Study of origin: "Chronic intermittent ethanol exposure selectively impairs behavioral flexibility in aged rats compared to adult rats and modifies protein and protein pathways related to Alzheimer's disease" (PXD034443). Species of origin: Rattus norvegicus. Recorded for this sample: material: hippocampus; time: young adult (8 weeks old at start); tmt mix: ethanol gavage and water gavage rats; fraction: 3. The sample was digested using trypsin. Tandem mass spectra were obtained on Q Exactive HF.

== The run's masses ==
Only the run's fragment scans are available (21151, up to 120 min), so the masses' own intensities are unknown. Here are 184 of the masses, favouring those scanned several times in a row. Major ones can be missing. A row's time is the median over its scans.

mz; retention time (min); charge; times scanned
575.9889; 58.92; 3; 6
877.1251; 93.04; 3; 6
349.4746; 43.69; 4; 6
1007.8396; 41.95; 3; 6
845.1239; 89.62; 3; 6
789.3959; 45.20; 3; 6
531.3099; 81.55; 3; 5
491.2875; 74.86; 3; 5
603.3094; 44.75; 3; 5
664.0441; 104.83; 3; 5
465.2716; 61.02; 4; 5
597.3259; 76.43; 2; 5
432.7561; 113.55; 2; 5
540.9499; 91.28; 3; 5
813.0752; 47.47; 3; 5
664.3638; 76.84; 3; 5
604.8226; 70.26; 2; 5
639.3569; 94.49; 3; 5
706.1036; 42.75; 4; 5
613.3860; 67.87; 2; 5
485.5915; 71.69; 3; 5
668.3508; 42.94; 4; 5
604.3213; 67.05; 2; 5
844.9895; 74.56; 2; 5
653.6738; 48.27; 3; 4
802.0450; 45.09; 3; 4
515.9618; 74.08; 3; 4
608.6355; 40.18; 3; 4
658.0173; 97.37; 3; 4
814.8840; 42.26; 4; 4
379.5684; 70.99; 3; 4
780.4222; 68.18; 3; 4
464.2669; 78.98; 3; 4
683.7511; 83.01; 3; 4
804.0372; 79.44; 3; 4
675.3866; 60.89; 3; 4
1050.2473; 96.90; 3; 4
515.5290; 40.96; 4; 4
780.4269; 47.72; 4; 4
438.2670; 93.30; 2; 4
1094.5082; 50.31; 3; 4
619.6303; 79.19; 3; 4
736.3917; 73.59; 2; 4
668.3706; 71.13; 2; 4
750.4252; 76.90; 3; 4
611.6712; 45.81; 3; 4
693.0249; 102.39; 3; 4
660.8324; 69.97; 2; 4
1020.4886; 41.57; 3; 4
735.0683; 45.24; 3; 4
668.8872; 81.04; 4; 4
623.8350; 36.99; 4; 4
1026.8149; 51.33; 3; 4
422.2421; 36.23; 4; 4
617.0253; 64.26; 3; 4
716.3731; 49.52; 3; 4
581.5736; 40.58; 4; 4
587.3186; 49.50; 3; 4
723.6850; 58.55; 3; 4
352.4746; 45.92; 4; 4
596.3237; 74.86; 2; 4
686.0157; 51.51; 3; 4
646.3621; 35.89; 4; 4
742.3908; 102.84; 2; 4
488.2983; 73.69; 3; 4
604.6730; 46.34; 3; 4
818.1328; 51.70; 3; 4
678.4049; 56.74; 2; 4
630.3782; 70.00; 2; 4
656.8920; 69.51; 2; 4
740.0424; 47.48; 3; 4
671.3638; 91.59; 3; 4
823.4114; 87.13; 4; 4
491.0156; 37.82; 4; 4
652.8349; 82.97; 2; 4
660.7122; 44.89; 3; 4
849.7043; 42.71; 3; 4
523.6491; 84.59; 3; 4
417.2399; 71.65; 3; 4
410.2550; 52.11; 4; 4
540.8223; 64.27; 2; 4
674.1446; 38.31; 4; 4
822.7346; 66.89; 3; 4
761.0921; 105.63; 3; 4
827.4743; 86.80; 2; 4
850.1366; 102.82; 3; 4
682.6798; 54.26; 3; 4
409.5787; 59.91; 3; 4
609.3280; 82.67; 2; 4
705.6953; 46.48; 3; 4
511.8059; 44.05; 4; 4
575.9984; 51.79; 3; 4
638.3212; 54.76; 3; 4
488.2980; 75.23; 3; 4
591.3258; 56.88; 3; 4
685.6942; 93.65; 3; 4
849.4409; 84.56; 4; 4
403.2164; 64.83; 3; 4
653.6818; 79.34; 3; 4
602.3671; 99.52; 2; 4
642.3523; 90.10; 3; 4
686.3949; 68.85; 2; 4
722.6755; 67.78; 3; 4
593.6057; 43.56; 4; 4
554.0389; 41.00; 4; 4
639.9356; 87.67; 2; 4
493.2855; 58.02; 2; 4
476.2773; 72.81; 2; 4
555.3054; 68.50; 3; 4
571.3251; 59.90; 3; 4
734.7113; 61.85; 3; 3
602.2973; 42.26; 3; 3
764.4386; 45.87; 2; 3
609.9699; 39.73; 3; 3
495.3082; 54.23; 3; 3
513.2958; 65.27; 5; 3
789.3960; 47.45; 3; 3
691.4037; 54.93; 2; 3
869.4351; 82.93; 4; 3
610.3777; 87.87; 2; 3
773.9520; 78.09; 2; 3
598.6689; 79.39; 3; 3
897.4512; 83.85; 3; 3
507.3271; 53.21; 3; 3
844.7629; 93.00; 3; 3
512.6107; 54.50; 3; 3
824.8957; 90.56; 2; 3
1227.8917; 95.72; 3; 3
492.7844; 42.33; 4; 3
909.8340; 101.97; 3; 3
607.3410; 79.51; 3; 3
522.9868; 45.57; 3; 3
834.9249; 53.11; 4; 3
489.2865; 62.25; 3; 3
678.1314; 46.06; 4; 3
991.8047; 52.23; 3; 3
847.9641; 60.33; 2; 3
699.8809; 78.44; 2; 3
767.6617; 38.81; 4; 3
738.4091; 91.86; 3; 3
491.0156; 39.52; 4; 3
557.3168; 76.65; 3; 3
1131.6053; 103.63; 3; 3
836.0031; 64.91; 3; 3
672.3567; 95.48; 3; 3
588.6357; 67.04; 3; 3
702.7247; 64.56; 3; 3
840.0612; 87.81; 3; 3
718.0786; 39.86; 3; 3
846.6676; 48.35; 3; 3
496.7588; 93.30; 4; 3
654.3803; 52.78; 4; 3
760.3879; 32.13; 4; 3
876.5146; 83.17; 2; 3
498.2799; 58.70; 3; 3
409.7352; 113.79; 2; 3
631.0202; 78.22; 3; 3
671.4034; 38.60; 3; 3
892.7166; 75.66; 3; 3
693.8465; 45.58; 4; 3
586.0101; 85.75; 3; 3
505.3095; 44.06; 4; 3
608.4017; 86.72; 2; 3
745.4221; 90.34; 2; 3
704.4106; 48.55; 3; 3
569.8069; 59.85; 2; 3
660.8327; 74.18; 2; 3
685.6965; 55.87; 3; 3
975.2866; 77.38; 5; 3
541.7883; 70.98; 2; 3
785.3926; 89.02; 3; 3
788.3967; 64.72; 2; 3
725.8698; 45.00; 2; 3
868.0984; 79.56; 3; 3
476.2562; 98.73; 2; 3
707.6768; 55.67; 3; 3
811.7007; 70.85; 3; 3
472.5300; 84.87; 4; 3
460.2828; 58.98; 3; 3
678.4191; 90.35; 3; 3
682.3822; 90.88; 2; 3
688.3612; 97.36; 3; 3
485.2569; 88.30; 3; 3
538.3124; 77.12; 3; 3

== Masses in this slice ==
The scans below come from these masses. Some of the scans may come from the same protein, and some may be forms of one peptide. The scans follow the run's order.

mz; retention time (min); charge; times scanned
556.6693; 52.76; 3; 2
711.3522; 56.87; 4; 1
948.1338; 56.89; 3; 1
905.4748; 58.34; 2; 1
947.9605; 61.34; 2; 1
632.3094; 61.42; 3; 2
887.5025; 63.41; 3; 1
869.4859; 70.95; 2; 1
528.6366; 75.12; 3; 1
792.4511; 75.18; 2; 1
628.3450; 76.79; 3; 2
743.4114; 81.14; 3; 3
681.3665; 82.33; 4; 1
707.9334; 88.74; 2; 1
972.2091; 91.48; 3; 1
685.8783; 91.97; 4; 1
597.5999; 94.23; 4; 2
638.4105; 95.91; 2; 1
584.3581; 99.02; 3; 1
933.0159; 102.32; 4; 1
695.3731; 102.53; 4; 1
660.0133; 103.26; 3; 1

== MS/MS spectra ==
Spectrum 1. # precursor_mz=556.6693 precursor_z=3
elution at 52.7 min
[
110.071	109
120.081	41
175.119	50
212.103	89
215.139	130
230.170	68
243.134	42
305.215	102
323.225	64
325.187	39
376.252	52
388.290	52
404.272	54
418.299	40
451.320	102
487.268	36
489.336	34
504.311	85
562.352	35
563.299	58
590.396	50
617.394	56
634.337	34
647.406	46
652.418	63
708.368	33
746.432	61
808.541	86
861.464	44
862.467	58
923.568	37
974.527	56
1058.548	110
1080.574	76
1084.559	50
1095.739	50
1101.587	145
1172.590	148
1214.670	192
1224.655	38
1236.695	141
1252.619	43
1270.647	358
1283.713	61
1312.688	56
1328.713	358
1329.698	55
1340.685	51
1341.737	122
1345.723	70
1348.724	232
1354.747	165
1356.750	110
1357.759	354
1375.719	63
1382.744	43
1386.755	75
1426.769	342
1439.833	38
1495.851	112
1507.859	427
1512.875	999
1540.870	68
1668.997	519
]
Explained peaks:
451.320 → y1
305.215 → cleaved tag
504.311 → b2
746.432 → b4
617.394 → b3
404.272 → y4++
376.252 → b1
590.396 → y2-NH3
861.464 → b5
Call: [TMTpro]-AQIEDSLRK[TMTpro]
Estimated probability: 90%
From: Uncharacterized protein RGD1310931_predicted (Ccdc124, A6K9Y9)

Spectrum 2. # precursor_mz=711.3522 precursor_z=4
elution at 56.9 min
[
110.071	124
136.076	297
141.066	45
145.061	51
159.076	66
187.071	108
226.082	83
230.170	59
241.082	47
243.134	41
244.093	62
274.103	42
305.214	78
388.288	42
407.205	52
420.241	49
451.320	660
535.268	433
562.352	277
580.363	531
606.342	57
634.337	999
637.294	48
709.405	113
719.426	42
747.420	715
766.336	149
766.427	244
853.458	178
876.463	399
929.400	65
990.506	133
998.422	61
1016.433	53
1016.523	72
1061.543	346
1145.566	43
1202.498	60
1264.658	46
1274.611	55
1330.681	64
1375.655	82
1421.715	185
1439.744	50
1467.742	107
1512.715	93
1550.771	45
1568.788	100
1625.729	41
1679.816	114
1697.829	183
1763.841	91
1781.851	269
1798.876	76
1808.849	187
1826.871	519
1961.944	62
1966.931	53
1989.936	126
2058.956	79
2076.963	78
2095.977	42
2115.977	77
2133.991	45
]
Explained peaks:
634.337 → b3
747.420 → b4
451.320 → y1
580.363 → y2
1826.871 → b14
535.268 → b2
876.463 → b5
1061.543 → b7
136.076 → Imm-Y
562.352 → y2-H2O
1781.851 → y13
766.427 → y4
1808.849 → b14-H2O
1697.829 → b13
853.458 → y5
990.506 → b6
1989.936 → b15
110.071 → Imm-H
1679.816 → b13-H2O
709.405 → y3
187.071 → internal GE
1467.742 → b11
1568.788 → b12
1512.715 → y10
1763.841 → y13-H2O
226.082 → internal EN-H2O
1375.655 → y9
2058.956 → b16-H2O
305.214 → cleaved tag
2076.963 → b16
2115.977 → b17-H2O
1798.876 → a14
1016.523 → y6
159.076 → internal GE-CO
1330.681 → b10
1961.944 → a15
244.093 → internal EN
606.342 → a3
1274.611 → y8
1966.931 → y15
407.205 → internal PTAH
145.061 → internal SG
1439.744 → a11
420.241 → b1
637.294 → internal PTAHTE
1550.771 → b12-H2O
2133.991 → b17
1145.566 → y7
719.426 → a4
2095.977 → y16
274.103 → internal SGE
243.134 → internal IE
Call: [TMTpro]-DDVIENAPTAHTEEYSGEEK[TMTpro]
Estimated probability: 99%
From: Protein arginine N-methyltransferase 5 (Prmt5, A6KGU5)

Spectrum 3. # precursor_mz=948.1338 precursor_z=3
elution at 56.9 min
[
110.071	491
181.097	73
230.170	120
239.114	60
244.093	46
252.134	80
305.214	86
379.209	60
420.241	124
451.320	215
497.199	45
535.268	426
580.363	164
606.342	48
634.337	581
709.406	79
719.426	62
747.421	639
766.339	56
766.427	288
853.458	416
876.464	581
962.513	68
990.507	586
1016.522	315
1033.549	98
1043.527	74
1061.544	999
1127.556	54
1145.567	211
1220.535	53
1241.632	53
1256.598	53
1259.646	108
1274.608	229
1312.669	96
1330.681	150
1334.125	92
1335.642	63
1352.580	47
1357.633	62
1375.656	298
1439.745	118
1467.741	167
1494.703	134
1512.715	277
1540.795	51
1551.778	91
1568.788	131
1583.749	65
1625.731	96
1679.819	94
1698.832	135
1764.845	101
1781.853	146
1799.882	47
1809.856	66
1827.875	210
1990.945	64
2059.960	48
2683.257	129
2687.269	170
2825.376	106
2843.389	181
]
The same neutral mass as scan 2, in a different charge state and at about the same time. Recurring here: scan 2's y4, y5, y6, y7, y8, y9, y10 and y13.
Explained peaks:
1061.544 → b7
747.421 → b4
990.507 → b6
634.337 → b3
876.464 → b5
110.071 → Imm-H
535.268 → b2
853.458 → y5
1016.522 → y6
1375.656 → y9
766.427 → y4
1512.715 → y10
1274.608 → y8
451.320 → y1
1145.567 → y7
1467.741 → b11
580.363 → y2
1330.681 → b10
1781.853 → y13
1494.703 → y10-H2O
1568.788 → b12
420.241 → b1
1439.745 → a11
1259.646 → b9
1033.549 → a7
1312.669 → b10-H2O
1679.819 → b13-H2O
305.214 → cleaved tag
709.406 → y3
1043.527 → b7-H2O
962.513 → a6
1809.856 → b14-NH3
1583.749 → y11
1357.633 → y9-H2O
719.426 → a4
239.114 → internal HT
1127.556 → y7-H2O
1241.632 → b9-H2O
1256.598 → y8-H2O
1540.795 → a12
606.342 → a3
244.093 → internal EN
497.199 → internal HTEE
Call: [TMTpro]-DDVIENAPTAHTEEYSGEEK[TMTpro]
Estimated probability: 99%
From: Protein arginine N-methyltransferase 5 (Prmt5, A6KGU5)

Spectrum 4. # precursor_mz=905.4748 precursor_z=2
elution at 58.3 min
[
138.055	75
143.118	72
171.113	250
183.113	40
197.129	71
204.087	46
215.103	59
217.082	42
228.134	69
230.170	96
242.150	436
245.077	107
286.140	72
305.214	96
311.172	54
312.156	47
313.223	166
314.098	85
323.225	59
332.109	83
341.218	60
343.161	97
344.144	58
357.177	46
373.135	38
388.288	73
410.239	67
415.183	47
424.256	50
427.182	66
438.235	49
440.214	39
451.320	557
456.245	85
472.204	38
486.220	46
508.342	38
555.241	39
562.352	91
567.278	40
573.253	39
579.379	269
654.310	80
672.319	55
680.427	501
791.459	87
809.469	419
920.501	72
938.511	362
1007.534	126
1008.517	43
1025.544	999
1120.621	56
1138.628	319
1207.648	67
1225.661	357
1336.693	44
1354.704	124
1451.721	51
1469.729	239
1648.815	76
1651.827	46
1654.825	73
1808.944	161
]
Explained peaks:
1025.544 → y6
451.320 → y1
680.427 → y3
242.150 → b3
809.469 → y4
938.511 → y5
1225.661 → y8
1138.628 → y7
579.379 → y2
171.113 → b2
1469.729 → y10
313.223 → a4
1007.534 → y6-H2O
1354.704 → y9
245.077 → internal DE
343.161 → internal GAVD
305.214 → cleaved tag
562.352 → y2-NH3
791.459 → y4-H2O
456.245 → b5
314.098 → internal DES-H2O
332.109 → internal DES
654.310 → b7-H2O
143.118 → a2
920.501 → y5-H2O
286.140 → internal AVD
228.134 → internal GAV
1207.648 → y8-H2O
341.218 → b4
215.103 → internal VD
344.144 → internal VDE
1120.621 → y7-H2O
672.319 → b7
1451.721 → y10-H2O
438.235 → b5-H2O
415.183 → internal AVDE
1336.693 → y9-H2O
1008.517 → y6-NH3
217.082 → internal ES
567.278 → b6-H2O
Call: LGAVDESLSEETQK[TMTpro]
Estimated probability: 99%
From: ERO1-like protein alpha (Ero1a, Q8R4A1)

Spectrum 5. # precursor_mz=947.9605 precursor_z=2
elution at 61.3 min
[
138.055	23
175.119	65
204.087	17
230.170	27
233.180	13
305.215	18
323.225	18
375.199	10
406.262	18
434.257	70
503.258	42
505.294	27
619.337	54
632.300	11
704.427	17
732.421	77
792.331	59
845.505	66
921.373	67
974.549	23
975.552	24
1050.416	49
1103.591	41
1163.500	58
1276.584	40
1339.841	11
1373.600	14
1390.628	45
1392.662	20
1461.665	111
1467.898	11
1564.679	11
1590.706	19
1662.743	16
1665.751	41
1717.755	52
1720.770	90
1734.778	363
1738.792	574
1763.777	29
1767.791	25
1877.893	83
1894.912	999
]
Explained peaks:
1894.912 → precursor
1461.665 → y12
732.421 → b4
434.257 → b1
921.373 → y7
845.505 → b5
175.119 → y1
792.331 → y6
1163.500 → y9
619.337 → b3
1050.416 → y8
1390.628 → y11
503.258 → y4
1103.591 → b7
1276.584 → y10
505.294 → b2
975.552 → b6 13C
974.549 → b6
1392.662 → b9
406.262 → a1
305.215 → cleaved tag
704.427 → a4
1373.600 → y11-NH3
632.300 → y5
375.199 → y3
Call: [TMTpro]-EANLLEEC[Carbamidomethyl]EQAER
Estimated probability: 99%
From: ERO1-like protein alpha (Ero1a, Q8R4A1)

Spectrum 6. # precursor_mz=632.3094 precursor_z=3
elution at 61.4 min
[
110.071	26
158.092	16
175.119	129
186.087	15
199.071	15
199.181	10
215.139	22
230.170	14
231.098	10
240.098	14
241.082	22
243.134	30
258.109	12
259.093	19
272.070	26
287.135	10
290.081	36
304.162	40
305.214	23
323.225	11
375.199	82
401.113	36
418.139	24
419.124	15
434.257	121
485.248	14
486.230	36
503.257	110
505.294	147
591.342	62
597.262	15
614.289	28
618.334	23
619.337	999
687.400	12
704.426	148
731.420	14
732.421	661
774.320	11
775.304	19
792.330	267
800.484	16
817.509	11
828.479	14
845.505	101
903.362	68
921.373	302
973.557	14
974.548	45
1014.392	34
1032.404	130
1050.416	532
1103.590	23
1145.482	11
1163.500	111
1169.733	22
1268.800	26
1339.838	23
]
Same neutral mass as scan 5, at another charge and at about the same time. The peaks in common include that scan's b7, y1, y3, y4, y6, y7, y8 and y9.
Explained peaks:
619.337 → b3
732.421 → b4
1050.416 → y8
921.373 → y7
792.330 → y6
704.426 → a4
505.294 → b2
1032.404 → y8-H2O
175.119 → y1
434.257 → b1
1163.500 → y9
503.257 → y4
845.505 → b5
375.199 → y3
903.362 → y7-H2O
591.342 → a3
974.548 → b6
304.162 → y2
401.113 → internal EEC[Carbamidomethyl]-H2O
290.081 → internal EC[Carbamidomethyl]
486.230 → y4-NH3
243.134 → internal LE
614.289 → y5-H2O
272.070 → internal EC[Carbamidomethyl]-H2O
418.139 → internal C[Carbamidomethyl]EQ
1103.590 → b7
305.214 → cleaved tag
215.139 → internal LE-CO
241.082 → internal EE-H2O
775.304 → y6-NH3
259.093 → internal EE
158.092 → y1-NH3
419.124 → internal EEC[Carbamidomethyl]
186.087 → internal AN
485.248 → y4-H2O
240.098 → internal EQ-H2O
828.479 → b5-NH3
258.109 → internal EQ
1145.482 → y9-H2O
817.509 → a5
774.320 → y6-H2O
287.135 → y2-NH3
231.098 → internal EE-CO
Call: [TMTpro]-EANLLEEC[Carbamidomethyl]EQAER
Estimated probability: 99%
From: ERO1-like protein alpha (Ero1a, Q8R4A1)

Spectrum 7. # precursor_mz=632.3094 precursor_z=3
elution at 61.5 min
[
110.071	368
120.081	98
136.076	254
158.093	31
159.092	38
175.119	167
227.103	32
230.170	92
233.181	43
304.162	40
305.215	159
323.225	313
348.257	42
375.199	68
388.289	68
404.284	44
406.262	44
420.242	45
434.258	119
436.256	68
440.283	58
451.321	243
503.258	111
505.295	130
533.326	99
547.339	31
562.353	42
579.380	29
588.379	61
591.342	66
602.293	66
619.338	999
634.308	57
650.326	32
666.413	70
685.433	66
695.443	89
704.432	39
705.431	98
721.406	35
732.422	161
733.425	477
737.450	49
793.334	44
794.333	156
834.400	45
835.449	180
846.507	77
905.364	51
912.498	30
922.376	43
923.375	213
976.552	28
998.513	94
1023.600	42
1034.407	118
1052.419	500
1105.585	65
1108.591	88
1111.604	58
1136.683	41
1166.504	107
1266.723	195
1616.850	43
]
The same precursor as scan 6 and at about the same time. The peaks in common include that scan's b1, b2, b3, b4, y1, y2, y3 and y4.
Explained peaks:
619.338 → b3
175.119 → y1
732.422 → b4
305.215 → cleaved tag
505.295 → b2
434.258 → b1
503.258 → y4
375.199 → y3
591.342 → a3
406.262 → a1
304.162 → y2
704.432 → a4
158.093 → y1-NH3
Call: [TMTpro]-EANLLEEC[Carbamidomethyl]EQAER
Estimated probability: 99%
From: ERO1-like protein alpha (Ero1a, Q8R4A1)

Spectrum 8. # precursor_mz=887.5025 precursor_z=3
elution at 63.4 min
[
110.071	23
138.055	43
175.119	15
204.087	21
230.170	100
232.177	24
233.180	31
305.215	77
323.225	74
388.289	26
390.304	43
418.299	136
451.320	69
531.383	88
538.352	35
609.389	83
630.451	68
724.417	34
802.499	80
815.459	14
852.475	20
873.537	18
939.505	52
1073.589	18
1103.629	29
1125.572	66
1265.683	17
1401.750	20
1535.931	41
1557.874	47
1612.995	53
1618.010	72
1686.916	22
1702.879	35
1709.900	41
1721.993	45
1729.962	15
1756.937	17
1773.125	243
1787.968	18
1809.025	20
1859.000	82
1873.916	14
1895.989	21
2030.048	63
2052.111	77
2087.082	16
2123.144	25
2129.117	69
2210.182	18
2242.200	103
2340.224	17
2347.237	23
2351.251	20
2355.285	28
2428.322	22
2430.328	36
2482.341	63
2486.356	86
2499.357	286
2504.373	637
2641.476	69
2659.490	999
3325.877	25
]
Explained peaks:
418.299 → b1
531.383 → b2
609.389 → y3
1859.000 → y12
802.499 → b5
2052.111 → b14
305.215 → cleaved tag
451.320 → y1
630.451 → b3
1125.572 → y8
939.505 → y6
1557.874 → y9
1721.993 → b11
390.304 → a1
1535.931 → b9
538.352 → y2
724.417 → y4
1103.629 → b8
2123.144 → b15
1686.916 → y10
852.475 → y5
1809.025 → b12
1787.968 → y11
2210.182 → b16
873.537 → b6
Call: [TMTpro]-IIVGDATEK[TMTpro]GESQDASK[TMTpro]
Estimated probability: 99%
From: Splicing factor 45 (Rbm17, Q6AY02)

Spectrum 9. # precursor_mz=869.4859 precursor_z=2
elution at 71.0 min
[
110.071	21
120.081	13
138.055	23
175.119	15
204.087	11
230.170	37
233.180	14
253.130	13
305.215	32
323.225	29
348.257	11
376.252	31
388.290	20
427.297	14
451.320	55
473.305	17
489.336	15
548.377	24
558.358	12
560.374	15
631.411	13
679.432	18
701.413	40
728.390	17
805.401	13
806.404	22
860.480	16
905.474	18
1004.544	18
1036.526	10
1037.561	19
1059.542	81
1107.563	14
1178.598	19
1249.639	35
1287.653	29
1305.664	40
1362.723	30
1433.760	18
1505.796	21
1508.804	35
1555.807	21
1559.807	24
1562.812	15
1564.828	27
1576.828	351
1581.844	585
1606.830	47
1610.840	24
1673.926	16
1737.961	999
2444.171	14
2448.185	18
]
Explained peaks:
1737.961 → precursor
1059.542 → b8
451.320 → y1
1249.639 → y9
305.215 → cleaved tag
376.252 → b1
1362.723 → y10
1287.653 → b10
1178.598 → y8
679.432 → y3
860.480 → precursor-H2O++
489.336 → b2
560.374 → b3
1107.563 → y7
631.411 → b4
348.257 → a1
1036.526 → y6
Call: [TMTpro]-ALAAAGYDVEK[TMTpro] and a sodium ion in place of a proton (+21.982 Da), position not fixed by the fragments
Estimated probability: 40%
Next best: anything else (60%)
From: Histone H1.4 (H1-4, P15865) (or a close relative), if the peptide is right

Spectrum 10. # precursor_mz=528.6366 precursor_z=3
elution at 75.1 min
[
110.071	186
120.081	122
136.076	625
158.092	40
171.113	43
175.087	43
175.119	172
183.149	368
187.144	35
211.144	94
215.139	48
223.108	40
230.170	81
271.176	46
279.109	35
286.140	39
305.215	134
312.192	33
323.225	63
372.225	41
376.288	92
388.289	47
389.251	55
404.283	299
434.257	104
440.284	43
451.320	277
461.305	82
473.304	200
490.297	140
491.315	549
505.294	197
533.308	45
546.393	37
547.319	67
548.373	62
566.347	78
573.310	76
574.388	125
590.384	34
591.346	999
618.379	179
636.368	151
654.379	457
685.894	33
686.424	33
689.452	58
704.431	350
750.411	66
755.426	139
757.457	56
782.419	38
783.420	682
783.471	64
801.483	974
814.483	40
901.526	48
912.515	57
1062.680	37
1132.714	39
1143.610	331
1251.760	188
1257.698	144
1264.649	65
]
Explained peaks:
591.346 → y5
801.483 → y7
783.420 → b4
136.076 → Imm-Y
491.315 → b2
654.379 → b3
183.149 → internal PI-CO
704.431 → y6
404.283 → b1
473.304 → b2-H2O
175.119 → y1
636.368 → b3-H2O
490.297 → y4
755.426 → a4
305.215 → cleaved tag
211.144 → internal PI
376.288 → a1
783.471 → y7-H2O
912.515 → y8-H2O
389.251 → y3
215.139 → internal IT
271.176 → y2-NH3
372.225 → y3-NH3
158.092 → y1-NH3
187.144 → internal IT-CO
686.424 → y6-H2O
312.192 → internal PIT
Call: [TMTpro]-VSYEPITTTLR
Estimated probability: 99%
From: Sodium channel protein type 8 subunit alpha (Scn8a, O88420)

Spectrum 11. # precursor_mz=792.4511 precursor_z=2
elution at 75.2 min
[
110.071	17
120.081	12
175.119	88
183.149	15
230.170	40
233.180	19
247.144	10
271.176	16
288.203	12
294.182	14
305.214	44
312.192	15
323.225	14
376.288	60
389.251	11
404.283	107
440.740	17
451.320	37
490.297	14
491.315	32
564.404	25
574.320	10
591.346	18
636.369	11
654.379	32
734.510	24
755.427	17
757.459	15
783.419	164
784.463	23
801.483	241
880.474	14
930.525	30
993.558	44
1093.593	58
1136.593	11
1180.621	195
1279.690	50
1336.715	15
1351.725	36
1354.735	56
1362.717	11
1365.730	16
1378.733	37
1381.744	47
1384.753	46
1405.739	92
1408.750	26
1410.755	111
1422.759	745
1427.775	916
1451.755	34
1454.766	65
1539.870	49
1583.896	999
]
The same neutral mass as scan 10, in a different charge state and at about the same time. The peaks in common include scan 10's b2, b3, b4, y1, y3, y4, y5 and y7.
Explained peaks:
1583.896 → precursor
801.483 → y7
1180.621 → y10
783.419 → b4
404.283 → b1
175.119 → y1
376.288 → a1
1093.593 → y9
305.214 → cleaved tag
993.558 → b6
491.315 → b2
654.379 → b3
930.525 → y8
784.463 → y7-NH3
591.346 → y5
755.427 → a4
271.176 → y2-NH3
312.192 → internal PIT
880.474 → b5
294.182 → internal PIT-H2O
490.297 → y4
288.203 → y2
636.369 → b3-H2O
389.251 → y3
574.320 → y5-NH3
Call: [TMTpro]-VSYEPITTTLR
Estimated probability: 99%
From: Sodium channel protein type 8 subunit alpha (Scn8a, O88420)

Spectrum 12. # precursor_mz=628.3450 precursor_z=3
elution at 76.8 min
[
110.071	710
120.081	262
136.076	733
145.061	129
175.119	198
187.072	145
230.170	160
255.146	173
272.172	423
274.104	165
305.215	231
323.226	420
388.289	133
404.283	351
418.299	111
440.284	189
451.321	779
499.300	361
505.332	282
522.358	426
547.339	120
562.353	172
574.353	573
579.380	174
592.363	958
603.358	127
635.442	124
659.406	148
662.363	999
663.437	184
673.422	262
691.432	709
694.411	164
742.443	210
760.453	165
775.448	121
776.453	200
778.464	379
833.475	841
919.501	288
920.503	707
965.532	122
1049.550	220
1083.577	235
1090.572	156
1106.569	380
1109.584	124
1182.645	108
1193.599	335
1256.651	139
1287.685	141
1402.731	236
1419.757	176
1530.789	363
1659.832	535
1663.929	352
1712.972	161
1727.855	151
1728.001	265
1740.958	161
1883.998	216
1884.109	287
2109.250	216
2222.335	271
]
Explained peaks:
662.363 → y5
592.363 → b3
136.076 → Imm-Y
691.432 → b4
574.353 → b3-H2O
272.172 → y2
778.464 → b5
499.300 → y4
404.283 → b1
919.501 → y8
505.332 → b2
673.422 → b4-H2O
305.215 → cleaved tag
175.119 → y1
663.437 → a4
255.146 → y2-NH3
760.453 → b5-H2O
274.104 → internal SGE
1090.572 → b9-H2O
775.448 → y6
Call: [TMTpro]-VTSVSGESGLYNLPR
Estimated probability: 99%
From: GRB2-associated binding protein 1 (Gab1, A0ABK0M2Z7)

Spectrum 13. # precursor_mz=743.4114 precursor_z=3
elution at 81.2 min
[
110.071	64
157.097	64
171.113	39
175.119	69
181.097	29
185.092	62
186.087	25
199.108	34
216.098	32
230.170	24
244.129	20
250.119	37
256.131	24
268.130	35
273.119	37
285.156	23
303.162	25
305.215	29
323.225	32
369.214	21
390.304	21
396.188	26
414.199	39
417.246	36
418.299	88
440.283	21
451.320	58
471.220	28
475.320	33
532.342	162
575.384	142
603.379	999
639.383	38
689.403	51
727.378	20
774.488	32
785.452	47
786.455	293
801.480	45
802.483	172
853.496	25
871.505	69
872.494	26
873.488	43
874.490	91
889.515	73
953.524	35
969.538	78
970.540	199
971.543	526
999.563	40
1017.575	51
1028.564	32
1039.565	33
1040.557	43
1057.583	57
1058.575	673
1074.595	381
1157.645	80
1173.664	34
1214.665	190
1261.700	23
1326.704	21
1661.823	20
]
Explained peaks:
603.379 → b4
532.342 → b3
575.384 → a4
418.299 → b1
969.538 → y9
175.119 → y1
785.452 → y7
801.480 → b6
414.199 → internal PTSQ
273.119 → internal SQG
417.246 → y3
475.320 → b2
305.215 → cleaved tag
471.220 → internal PTSQG
186.087 → internal GGA
256.131 → internal PSA
285.156 → internal QGV
390.304 → a1
369.214 → internal PSAI
244.129 → internal GVS
Call: [TMTpro]-LGGAPTSQGVSPSPSAILER
Estimated probability: 99%
From: SRC kinase signaling inhibitor 1 (Srcin1, Q9QXY2)

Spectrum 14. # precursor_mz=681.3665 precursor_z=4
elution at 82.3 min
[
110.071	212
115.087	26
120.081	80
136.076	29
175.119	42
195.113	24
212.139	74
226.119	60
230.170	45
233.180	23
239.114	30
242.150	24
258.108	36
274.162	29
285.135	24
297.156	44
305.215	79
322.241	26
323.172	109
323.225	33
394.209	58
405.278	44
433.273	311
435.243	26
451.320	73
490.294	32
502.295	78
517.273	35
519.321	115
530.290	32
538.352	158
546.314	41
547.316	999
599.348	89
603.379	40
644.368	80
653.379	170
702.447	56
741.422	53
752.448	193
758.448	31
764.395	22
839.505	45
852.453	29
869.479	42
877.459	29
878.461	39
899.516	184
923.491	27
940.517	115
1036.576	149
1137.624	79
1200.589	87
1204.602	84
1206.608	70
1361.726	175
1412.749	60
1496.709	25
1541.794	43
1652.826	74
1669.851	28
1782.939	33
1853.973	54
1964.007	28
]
Explained peaks:
547.316 → b2
433.273 → b1
110.071 → Imm-H
752.448 → y4
899.516 → y5
1361.726 → precursor++
653.379 → y3
538.352 → y2
1036.576 → y6
519.321 → a2
940.517 → b6
323.172 → internal PPQ
120.081 → Imm-F
644.368 → b3
305.215 → cleaved tag
1137.624 → y7
1652.826 → y11-NH3
451.320 → y1
1412.749 → y9
226.119 → internal PQ
394.209 → internal PPQA
1853.973 → y13
741.422 → b4
405.278 → a1
297.156 → internal PQA
1541.794 → y10
869.479 → b5
258.108 → internal QE
1782.939 → y12
530.290 → b2-NH3
239.114 → internal TH
852.453 → b5-NH3
1964.007 → y14-H2O
1669.851 → y11
923.491 → b6-NH3
242.150 → internal LQ
285.135 → internal HF
195.113 → internal PP
Call: [TMTpro]-QNPPQALQEFQTHFVDSK[TMTpro]
Estimated probability: 99%
From: Acyl-coenzyme A thioesterase THEM4 (Them4, Q566R0)

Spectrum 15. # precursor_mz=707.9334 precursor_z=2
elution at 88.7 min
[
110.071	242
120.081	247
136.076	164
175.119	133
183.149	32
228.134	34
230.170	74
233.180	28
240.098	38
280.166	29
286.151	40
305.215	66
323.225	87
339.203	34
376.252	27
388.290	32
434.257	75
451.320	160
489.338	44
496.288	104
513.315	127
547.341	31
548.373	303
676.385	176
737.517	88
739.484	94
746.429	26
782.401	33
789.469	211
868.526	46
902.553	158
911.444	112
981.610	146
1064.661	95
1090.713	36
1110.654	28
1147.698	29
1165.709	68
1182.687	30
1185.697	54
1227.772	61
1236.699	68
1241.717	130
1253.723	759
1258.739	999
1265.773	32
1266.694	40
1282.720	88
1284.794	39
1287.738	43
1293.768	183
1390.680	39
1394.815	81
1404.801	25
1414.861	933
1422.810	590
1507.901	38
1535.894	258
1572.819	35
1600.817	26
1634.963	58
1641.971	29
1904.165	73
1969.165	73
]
Explained peaks:
1414.861 → precursor
789.469 → b4
676.385 → b3
902.553 → b5
981.610 → y8
175.119 → y1
513.315 → y4
496.288 → y4-NH3
739.484 → y6
434.257 → b1
305.215 → cleaved tag
868.526 → y7
286.151 → y2-NH3
547.341 → b2
Call: [TMTpro]-ELEIIPLQR
Estimated probability: 99%
From: Inositol monophosphatase 1 (Impa1, P97697)

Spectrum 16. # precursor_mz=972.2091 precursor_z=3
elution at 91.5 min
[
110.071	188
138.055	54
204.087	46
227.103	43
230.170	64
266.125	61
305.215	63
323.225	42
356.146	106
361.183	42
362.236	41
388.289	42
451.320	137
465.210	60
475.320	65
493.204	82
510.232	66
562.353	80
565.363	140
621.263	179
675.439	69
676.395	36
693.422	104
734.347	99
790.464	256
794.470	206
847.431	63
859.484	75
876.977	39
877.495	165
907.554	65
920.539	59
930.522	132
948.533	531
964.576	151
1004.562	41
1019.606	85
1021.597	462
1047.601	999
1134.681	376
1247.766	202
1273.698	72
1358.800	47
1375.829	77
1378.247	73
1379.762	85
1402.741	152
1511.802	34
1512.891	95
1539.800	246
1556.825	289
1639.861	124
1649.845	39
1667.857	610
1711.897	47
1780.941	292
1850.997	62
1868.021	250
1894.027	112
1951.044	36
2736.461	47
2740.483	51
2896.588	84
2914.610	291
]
Explained peaks:
1047.601 → b8
1667.857 → b13
948.533 → b7
1021.597 → y7
1134.681 → y8
1780.941 → b14
2914.610 → precursor
790.464 → b5
1868.021 → y14
1539.800 → b12
794.470 → y4
1247.766 → y9
110.071 → Imm-H
621.263 → internal PEEHQ
877.495 → b6
1402.741 → b11
964.576 → y6
565.363 → y2
451.320 → y1
930.522 → b7-H2O
1639.861 → a13
1894.027 → b15
356.146 → internal PEE
693.422 → y3
734.347 → internal PEEHQI
1512.891 → y11
1019.606 → a8
493.204 → internal PEEH
562.353 → b3
1375.829 → y10
859.484 → b6-H2O
1273.698 → b10
675.439 → b4
907.554 → y5
475.320 → b2
305.215 → cleaved tag
1850.997 → y14-NH3
266.125 → internal HQ
920.539 → a7
1358.800 → y10-NH3
227.103 → internal PE
1004.562 → y7-NH3
362.236 → b1
876.977 → y13-H2O++
1649.845 → b13-H2O
676.395 → y3-NH3
1951.044 → b16
1511.802 → a12
Call: [TMTpro]-GLSLDSAVPEEHQILGGLTQNK[TMTpro]
Estimated probability: 99%
From: Tryptophan 5-hydroxylase 2 (Tph2, Q8CGU9)

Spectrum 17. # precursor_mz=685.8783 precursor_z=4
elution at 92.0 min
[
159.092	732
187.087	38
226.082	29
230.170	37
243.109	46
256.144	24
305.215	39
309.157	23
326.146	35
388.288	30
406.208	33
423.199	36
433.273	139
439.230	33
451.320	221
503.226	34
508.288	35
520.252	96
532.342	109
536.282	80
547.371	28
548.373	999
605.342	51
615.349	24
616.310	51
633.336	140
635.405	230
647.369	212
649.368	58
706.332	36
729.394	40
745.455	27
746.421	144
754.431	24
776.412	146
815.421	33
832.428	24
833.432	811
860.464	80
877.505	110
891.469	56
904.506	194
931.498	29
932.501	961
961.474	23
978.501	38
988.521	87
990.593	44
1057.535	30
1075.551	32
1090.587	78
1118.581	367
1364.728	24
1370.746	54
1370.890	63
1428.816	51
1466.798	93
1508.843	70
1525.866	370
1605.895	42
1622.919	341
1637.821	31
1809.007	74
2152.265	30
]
Explained peaks:
548.373 → y2
932.501 → b6
833.432 → b5
159.092 → Imm-W
1525.866 → y11
1118.581 → b7
1622.919 → y12
635.405 → y3
451.320 → y1
647.369 → b3
904.506 → a6
776.412 → b4
633.336 → internal PPPNNL
433.273 → b1
877.505 → y5
532.342 → b2
520.252 → internal PPPNN
536.282 → internal PPNNL
1090.587 → a7
1809.007 → y13
1508.843 → y11-NH3
649.368 → internal PPNNLL
1370.746 → precursor++
1428.816 → y10
243.109 → internal NQ
990.593 → y6
1605.895 → y12-NH3
305.215 → cleaved tag
423.199 → internal PPNN
326.146 → internal PNN
406.208 → internal PPPN
815.421 → b5-H2O
439.230 → internal PNNL
1637.821 → b12
745.455 → y4-H2O
754.431 → y11-H2O++
309.157 → internal PPN
Call: [TMTpro]-QVDEGVWPPPNNLLNQSPK[TMTpro]
Estimated probability: 99%
From: SRC kinase signaling inhibitor 1 (Srcin1, Q9QXY2)

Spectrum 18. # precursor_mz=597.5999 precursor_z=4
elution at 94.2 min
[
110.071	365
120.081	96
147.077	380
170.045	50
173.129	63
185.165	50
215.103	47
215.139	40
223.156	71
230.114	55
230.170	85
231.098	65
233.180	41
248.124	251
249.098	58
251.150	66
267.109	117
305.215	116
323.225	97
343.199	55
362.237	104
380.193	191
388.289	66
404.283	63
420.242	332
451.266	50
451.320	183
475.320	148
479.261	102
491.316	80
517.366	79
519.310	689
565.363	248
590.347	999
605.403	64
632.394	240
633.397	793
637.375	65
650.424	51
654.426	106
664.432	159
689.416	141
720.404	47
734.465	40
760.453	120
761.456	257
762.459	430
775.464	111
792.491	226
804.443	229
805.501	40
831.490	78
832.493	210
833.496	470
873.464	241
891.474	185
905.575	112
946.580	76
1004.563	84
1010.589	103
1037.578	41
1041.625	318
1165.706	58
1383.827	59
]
Explained peaks:
590.347 → b3
110.071 → Imm-H
565.363 → y2
873.464 → b6-H2O
804.443 → b5
792.491 → y4
380.193 → internal IEH
891.474 → b6
451.320 → y1
664.432 → y3
475.320 → b2
689.416 → b4
305.215 → cleaved tag
905.575 → y5
775.464 → y4-NH3
362.237 → b1
479.261 → internal VIEH
1004.563 → b7
1383.827 → y9
Call: [TMTpro]-GLDVDSLVIEHIQVNK[TMTpro]
Estimated probability: 99%
From: Large ribosomal subunit protein uL22 (Rpl17, P24049)

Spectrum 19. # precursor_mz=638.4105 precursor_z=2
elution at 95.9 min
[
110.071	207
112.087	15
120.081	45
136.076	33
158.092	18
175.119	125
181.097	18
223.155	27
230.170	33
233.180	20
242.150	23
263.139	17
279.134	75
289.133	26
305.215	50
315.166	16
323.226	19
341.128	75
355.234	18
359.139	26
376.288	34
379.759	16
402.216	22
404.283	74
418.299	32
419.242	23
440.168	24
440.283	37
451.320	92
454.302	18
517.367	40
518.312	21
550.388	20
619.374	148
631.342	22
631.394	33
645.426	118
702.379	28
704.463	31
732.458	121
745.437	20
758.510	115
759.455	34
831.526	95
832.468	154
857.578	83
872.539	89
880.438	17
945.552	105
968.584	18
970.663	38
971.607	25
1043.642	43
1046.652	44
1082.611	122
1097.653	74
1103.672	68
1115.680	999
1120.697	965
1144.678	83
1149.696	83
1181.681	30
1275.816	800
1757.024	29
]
Explained peaks:
1275.816 → precursor
175.119 → y1
645.426 → b3
758.510 → b4
872.539 → y7
857.578 → b5
404.283 → b1
305.215 → cleaved tag
517.367 → b2
970.663 → b6
376.288 → a1
759.455 → y6
631.394 → y5
289.133 → y2-NH3
419.242 → y3
402.216 → y3-NH3
518.312 → y4
158.092 → y1-NH3
112.087 → Imm-R-NH3
Call: [TMTpro]-VIQIVLMR
Estimated probability: 90%
From: Protein kinase C delta type (Prkcd, P09215)

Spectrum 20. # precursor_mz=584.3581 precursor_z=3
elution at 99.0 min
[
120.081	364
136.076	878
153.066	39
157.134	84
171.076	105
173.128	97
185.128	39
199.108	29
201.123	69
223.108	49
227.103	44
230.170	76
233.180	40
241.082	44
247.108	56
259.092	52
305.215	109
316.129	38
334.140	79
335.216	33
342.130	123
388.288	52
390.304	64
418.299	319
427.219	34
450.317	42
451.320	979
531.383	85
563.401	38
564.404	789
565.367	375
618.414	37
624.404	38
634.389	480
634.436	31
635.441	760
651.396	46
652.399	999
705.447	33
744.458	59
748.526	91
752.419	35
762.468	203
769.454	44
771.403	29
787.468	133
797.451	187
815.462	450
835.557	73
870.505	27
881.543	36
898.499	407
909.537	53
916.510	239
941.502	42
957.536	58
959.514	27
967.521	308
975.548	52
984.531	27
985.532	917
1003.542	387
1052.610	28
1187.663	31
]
Explained peaks:
652.399 → b3
451.320 → y1
985.532 → b6-H2O
136.076 → Imm-Y
564.404 → y2
635.441 → y3
634.389 → b3-H2O
815.462 → b4
898.499 → b5-H2O
1003.542 → b6
565.367 → b2
120.081 → Imm-F
418.299 → b1
916.510 → b5
797.451 → b4-H2O
787.468 → a4
305.215 → cleaved tag
173.128 → internal SI-CO
748.526 → y4
157.134 → internal IA-CO
835.557 → y5
201.123 → internal SI
390.304 → a1
975.548 → a6
185.128 → internal IA
624.404 → a3
618.414 → y3-NH3
1187.663 → b8
Call: [TMTpro]-LFSYTSIALK[TMTpro]
Estimated probability: 99%
From: NHL repeat containing 2 (Nhlrc2, A0ABK0M4I3)

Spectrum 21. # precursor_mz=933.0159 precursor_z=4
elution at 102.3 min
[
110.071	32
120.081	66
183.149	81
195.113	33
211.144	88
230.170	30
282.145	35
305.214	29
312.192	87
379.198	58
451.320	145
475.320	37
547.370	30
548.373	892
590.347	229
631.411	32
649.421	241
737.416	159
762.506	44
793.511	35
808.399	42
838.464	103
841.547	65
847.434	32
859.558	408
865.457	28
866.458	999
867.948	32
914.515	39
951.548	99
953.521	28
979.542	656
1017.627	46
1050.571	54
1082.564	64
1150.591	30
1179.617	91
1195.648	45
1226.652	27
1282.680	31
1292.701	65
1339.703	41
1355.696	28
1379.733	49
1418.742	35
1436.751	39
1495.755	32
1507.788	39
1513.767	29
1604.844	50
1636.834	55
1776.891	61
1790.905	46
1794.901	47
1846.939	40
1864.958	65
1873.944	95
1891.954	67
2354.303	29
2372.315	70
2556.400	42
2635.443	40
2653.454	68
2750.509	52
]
Explained peaks:
866.458 → b5
548.373 → y2
979.542 → b6
859.558 → y5
649.421 → y3
590.347 → b3
737.416 → b4
451.320 → y1
838.464 → a5
951.548 → a6
211.144 → internal IP
312.192 → internal TPL
183.149 → internal IP-CO
2372.315 → y20
2653.454 → y23
120.081 → Imm-F
841.547 → y5-H2O
379.198 → internal PPPS
2750.509 → y24
1017.627 → y7
762.506 → y4
2556.400 → y22
2635.443 → y23-H2O
475.320 → b2
282.145 → internal PPS
195.113 → internal PP
110.071 → Imm-H
631.411 → y3-H2O
2354.303 → y20-H2O
305.214 → cleaved tag
Call: [TMTpro]-GLDFEIPPPSPPLNLHELSGPAEGTPLTPK[TMTpro]
Estimated probability: 99%
From: SRC kinase signaling inhibitor 1 (Srcin1, Q9QXY2)

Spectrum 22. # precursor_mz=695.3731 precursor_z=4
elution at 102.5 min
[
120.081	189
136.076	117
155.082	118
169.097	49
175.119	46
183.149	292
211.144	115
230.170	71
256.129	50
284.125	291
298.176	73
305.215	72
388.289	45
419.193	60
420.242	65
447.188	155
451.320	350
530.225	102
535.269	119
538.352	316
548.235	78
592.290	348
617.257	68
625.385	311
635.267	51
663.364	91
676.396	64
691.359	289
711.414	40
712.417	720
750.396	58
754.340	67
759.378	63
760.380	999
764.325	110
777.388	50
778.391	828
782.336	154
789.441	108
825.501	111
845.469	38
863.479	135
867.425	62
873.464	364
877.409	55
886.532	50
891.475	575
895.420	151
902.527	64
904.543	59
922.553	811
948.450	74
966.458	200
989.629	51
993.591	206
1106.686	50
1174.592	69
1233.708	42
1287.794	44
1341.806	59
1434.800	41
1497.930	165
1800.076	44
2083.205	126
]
Explained peaks:
760.380 → b5-H2O
778.391 → b5
922.553 → y6
712.417 → y4
891.475 → b6
873.464 → b6-H2O
451.320 → y1
592.290 → b3
538.352 → y2
625.385 → y3
183.149 → internal IP-CO
284.125 → internal PGE
691.359 → b4
993.591 → y7
120.081 → Imm-F
447.188 → internal PGEY
863.479 → a6
535.269 → b2
155.082 → internal PG
136.076 → Imm-Y
211.144 → internal IP
825.501 → y5
663.364 → a4
548.235 → internal PGEYT
298.176 → internal SIP
305.215 → cleaved tag
1174.592 → b9
420.242 → b1
904.543 → y6-H2O
750.396 → a5
635.267 → internal PGEYTS
169.097 → internal AP
Call: [TMTpro]-DDGVSIPGEYTSFLAPISSSK[TMTpro]
Estimated probability: 99%
From: Protein arginine N-methyltransferase 5 (Prmt5, A6KGU5)

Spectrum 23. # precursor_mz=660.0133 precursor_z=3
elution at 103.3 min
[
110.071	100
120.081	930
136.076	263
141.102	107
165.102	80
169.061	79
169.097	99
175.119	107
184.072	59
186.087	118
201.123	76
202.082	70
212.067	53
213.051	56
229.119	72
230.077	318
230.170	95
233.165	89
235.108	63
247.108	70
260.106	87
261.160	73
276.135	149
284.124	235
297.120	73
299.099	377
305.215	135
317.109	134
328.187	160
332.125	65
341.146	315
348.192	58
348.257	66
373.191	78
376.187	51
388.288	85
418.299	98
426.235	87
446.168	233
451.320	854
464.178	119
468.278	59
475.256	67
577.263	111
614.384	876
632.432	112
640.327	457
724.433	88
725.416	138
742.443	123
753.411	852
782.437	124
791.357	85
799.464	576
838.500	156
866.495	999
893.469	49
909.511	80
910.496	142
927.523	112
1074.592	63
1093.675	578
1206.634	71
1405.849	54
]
Explained peaks:
120.081 → Imm-F
614.384 → y2
451.320 → y1
799.464 → y4
299.099 → b3-H2O
230.077 → b2
136.076 → Imm-Y
446.168 → b4-H2O
328.187 → internal IVD
276.135 → internal FQ
910.496 → y5-NH3
725.416 → y3-NH3
305.215 → cleaved tag
317.109 → b3
782.437 → y4-NH3
742.443 → y3
464.178 → b4
186.087 → internal QG
927.523 → y5
577.263 → b5
233.165 → internal FI-CO
724.433 → y3-H2O
791.357 → b7
201.123 → internal DL-CO
261.160 → internal FI
229.119 → internal DL
202.082 → a2
475.256 → internal FIVD
1074.592 → y6
235.108 → internal SF
348.192 → internal SFI
213.051 → b2-NH3
212.067 → b2-H2O
376.187 → internal DLF
Call: NDSFIVDLFQGQYK[TMTpro]
Estimated probability: 99%
From: Ubiquitin carboxyl-terminal hydrolase 19 (Usp19, Q6J1Y9)

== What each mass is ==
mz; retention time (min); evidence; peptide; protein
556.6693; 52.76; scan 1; [TMTpro]-AQIEDSLRK[TMTpro]; Ccdc124
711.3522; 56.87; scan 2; [TMTpro]-DDVIENAPTAHTEEYSGEEK[TMTpro]; Prmt5
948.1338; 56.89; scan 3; [TMTpro]-DDVIENAPTAHTEEYSGEEK[TMTpro]; Prmt5
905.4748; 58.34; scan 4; LGAVDESLSEETQK[TMTpro]; Ero1a
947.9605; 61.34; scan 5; [TMTpro]-EANLLEEC[Carbamidomethyl]EQAER; Ero1a
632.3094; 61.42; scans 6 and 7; [TMTpro]-EANLLEEC[Carbamidomethyl]EQAER; Ero1a
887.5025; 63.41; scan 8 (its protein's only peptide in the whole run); [TMTpro]-IIVGDATEK[TMTpro]GESQDASK[TMTpro]; Rbm17 (rests on one peptide)
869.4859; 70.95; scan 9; [TMTpro]-ALAAAGYDVEK[TMTpro] plus a sodium ion in place of a proton (+21.982 Da), site not determined (only a guess); H1-4 (or a close relative), if the peptide is right
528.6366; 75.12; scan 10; [TMTpro]-VSYEPITTTLR; Scn8a
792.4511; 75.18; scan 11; [TMTpro]-VSYEPITTTLR; Scn8a
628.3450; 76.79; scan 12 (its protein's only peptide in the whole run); [TMTpro]-VTSVSGESGLYNLPR; Gab1 (rests on one peptide)
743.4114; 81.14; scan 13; [TMTpro]-LGGAPTSQGVSPSPSAILER; Srcin1
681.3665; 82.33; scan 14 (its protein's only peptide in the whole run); [TMTpro]-QNPPQALQEFQTHFVDSK[TMTpro]; Them4 (rests on one peptide)
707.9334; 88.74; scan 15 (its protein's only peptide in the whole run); [TMTpro]-ELEIIPLQR; Impa1 (rests on one peptide)
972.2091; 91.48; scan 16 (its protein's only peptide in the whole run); [TMTpro]-GLSLDSAVPEEHQILGGLTQNK[TMTpro]; Tph2 (rests on one peptide)
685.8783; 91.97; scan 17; [TMTpro]-QVDEGVWPPPNNLLNQSPK[TMTpro]; Srcin1
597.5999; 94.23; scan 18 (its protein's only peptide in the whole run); [TMTpro]-GLDVDSLVIEHIQVNK[TMTpro]; Rpl17 (rests on one peptide)
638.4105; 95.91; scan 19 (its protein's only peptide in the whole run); [TMTpro]-VIQIVLMR; Prkcd (rests on one peptide)
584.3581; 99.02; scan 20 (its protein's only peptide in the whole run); [TMTpro]-LFSYTSIALK[TMTpro]; Nhlrc2 (rests on one peptide)
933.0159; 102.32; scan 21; [TMTpro]-GLDFEIPPPSPPLNLHELSGPAEGTPLTPK[TMTpro]; Srcin1
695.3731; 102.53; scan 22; [TMTpro]-DDGVSIPGEYTSFLAPISSSK[TMTpro]; Prmt5
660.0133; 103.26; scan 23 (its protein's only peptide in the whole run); NDSFIVDLFQGQYK[TMTpro]; Usp19 (rests on one peptide)

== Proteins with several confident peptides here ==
- Scans 2, 3 and 22: 2 peptides of Protein arginine N-methyltransferase 5 (Prmt5, A6KGU5). These scans cover residues 165-184 and 459-479 of its 637 residues.
- Scans 4, 5, 6 and 7: 2 peptides of ERO1-like protein alpha (Ero1a, Q8R4A1). These scans cover residues 123-149 of its 464 residues.
- Scans 13, 17 and 21: 3 peptides of SRC kinase signaling inhibitor 1 (Srcin1, Q9QXY2). These scans cover residues 387-406, 862-880 and 891-920 of its 1197 residues.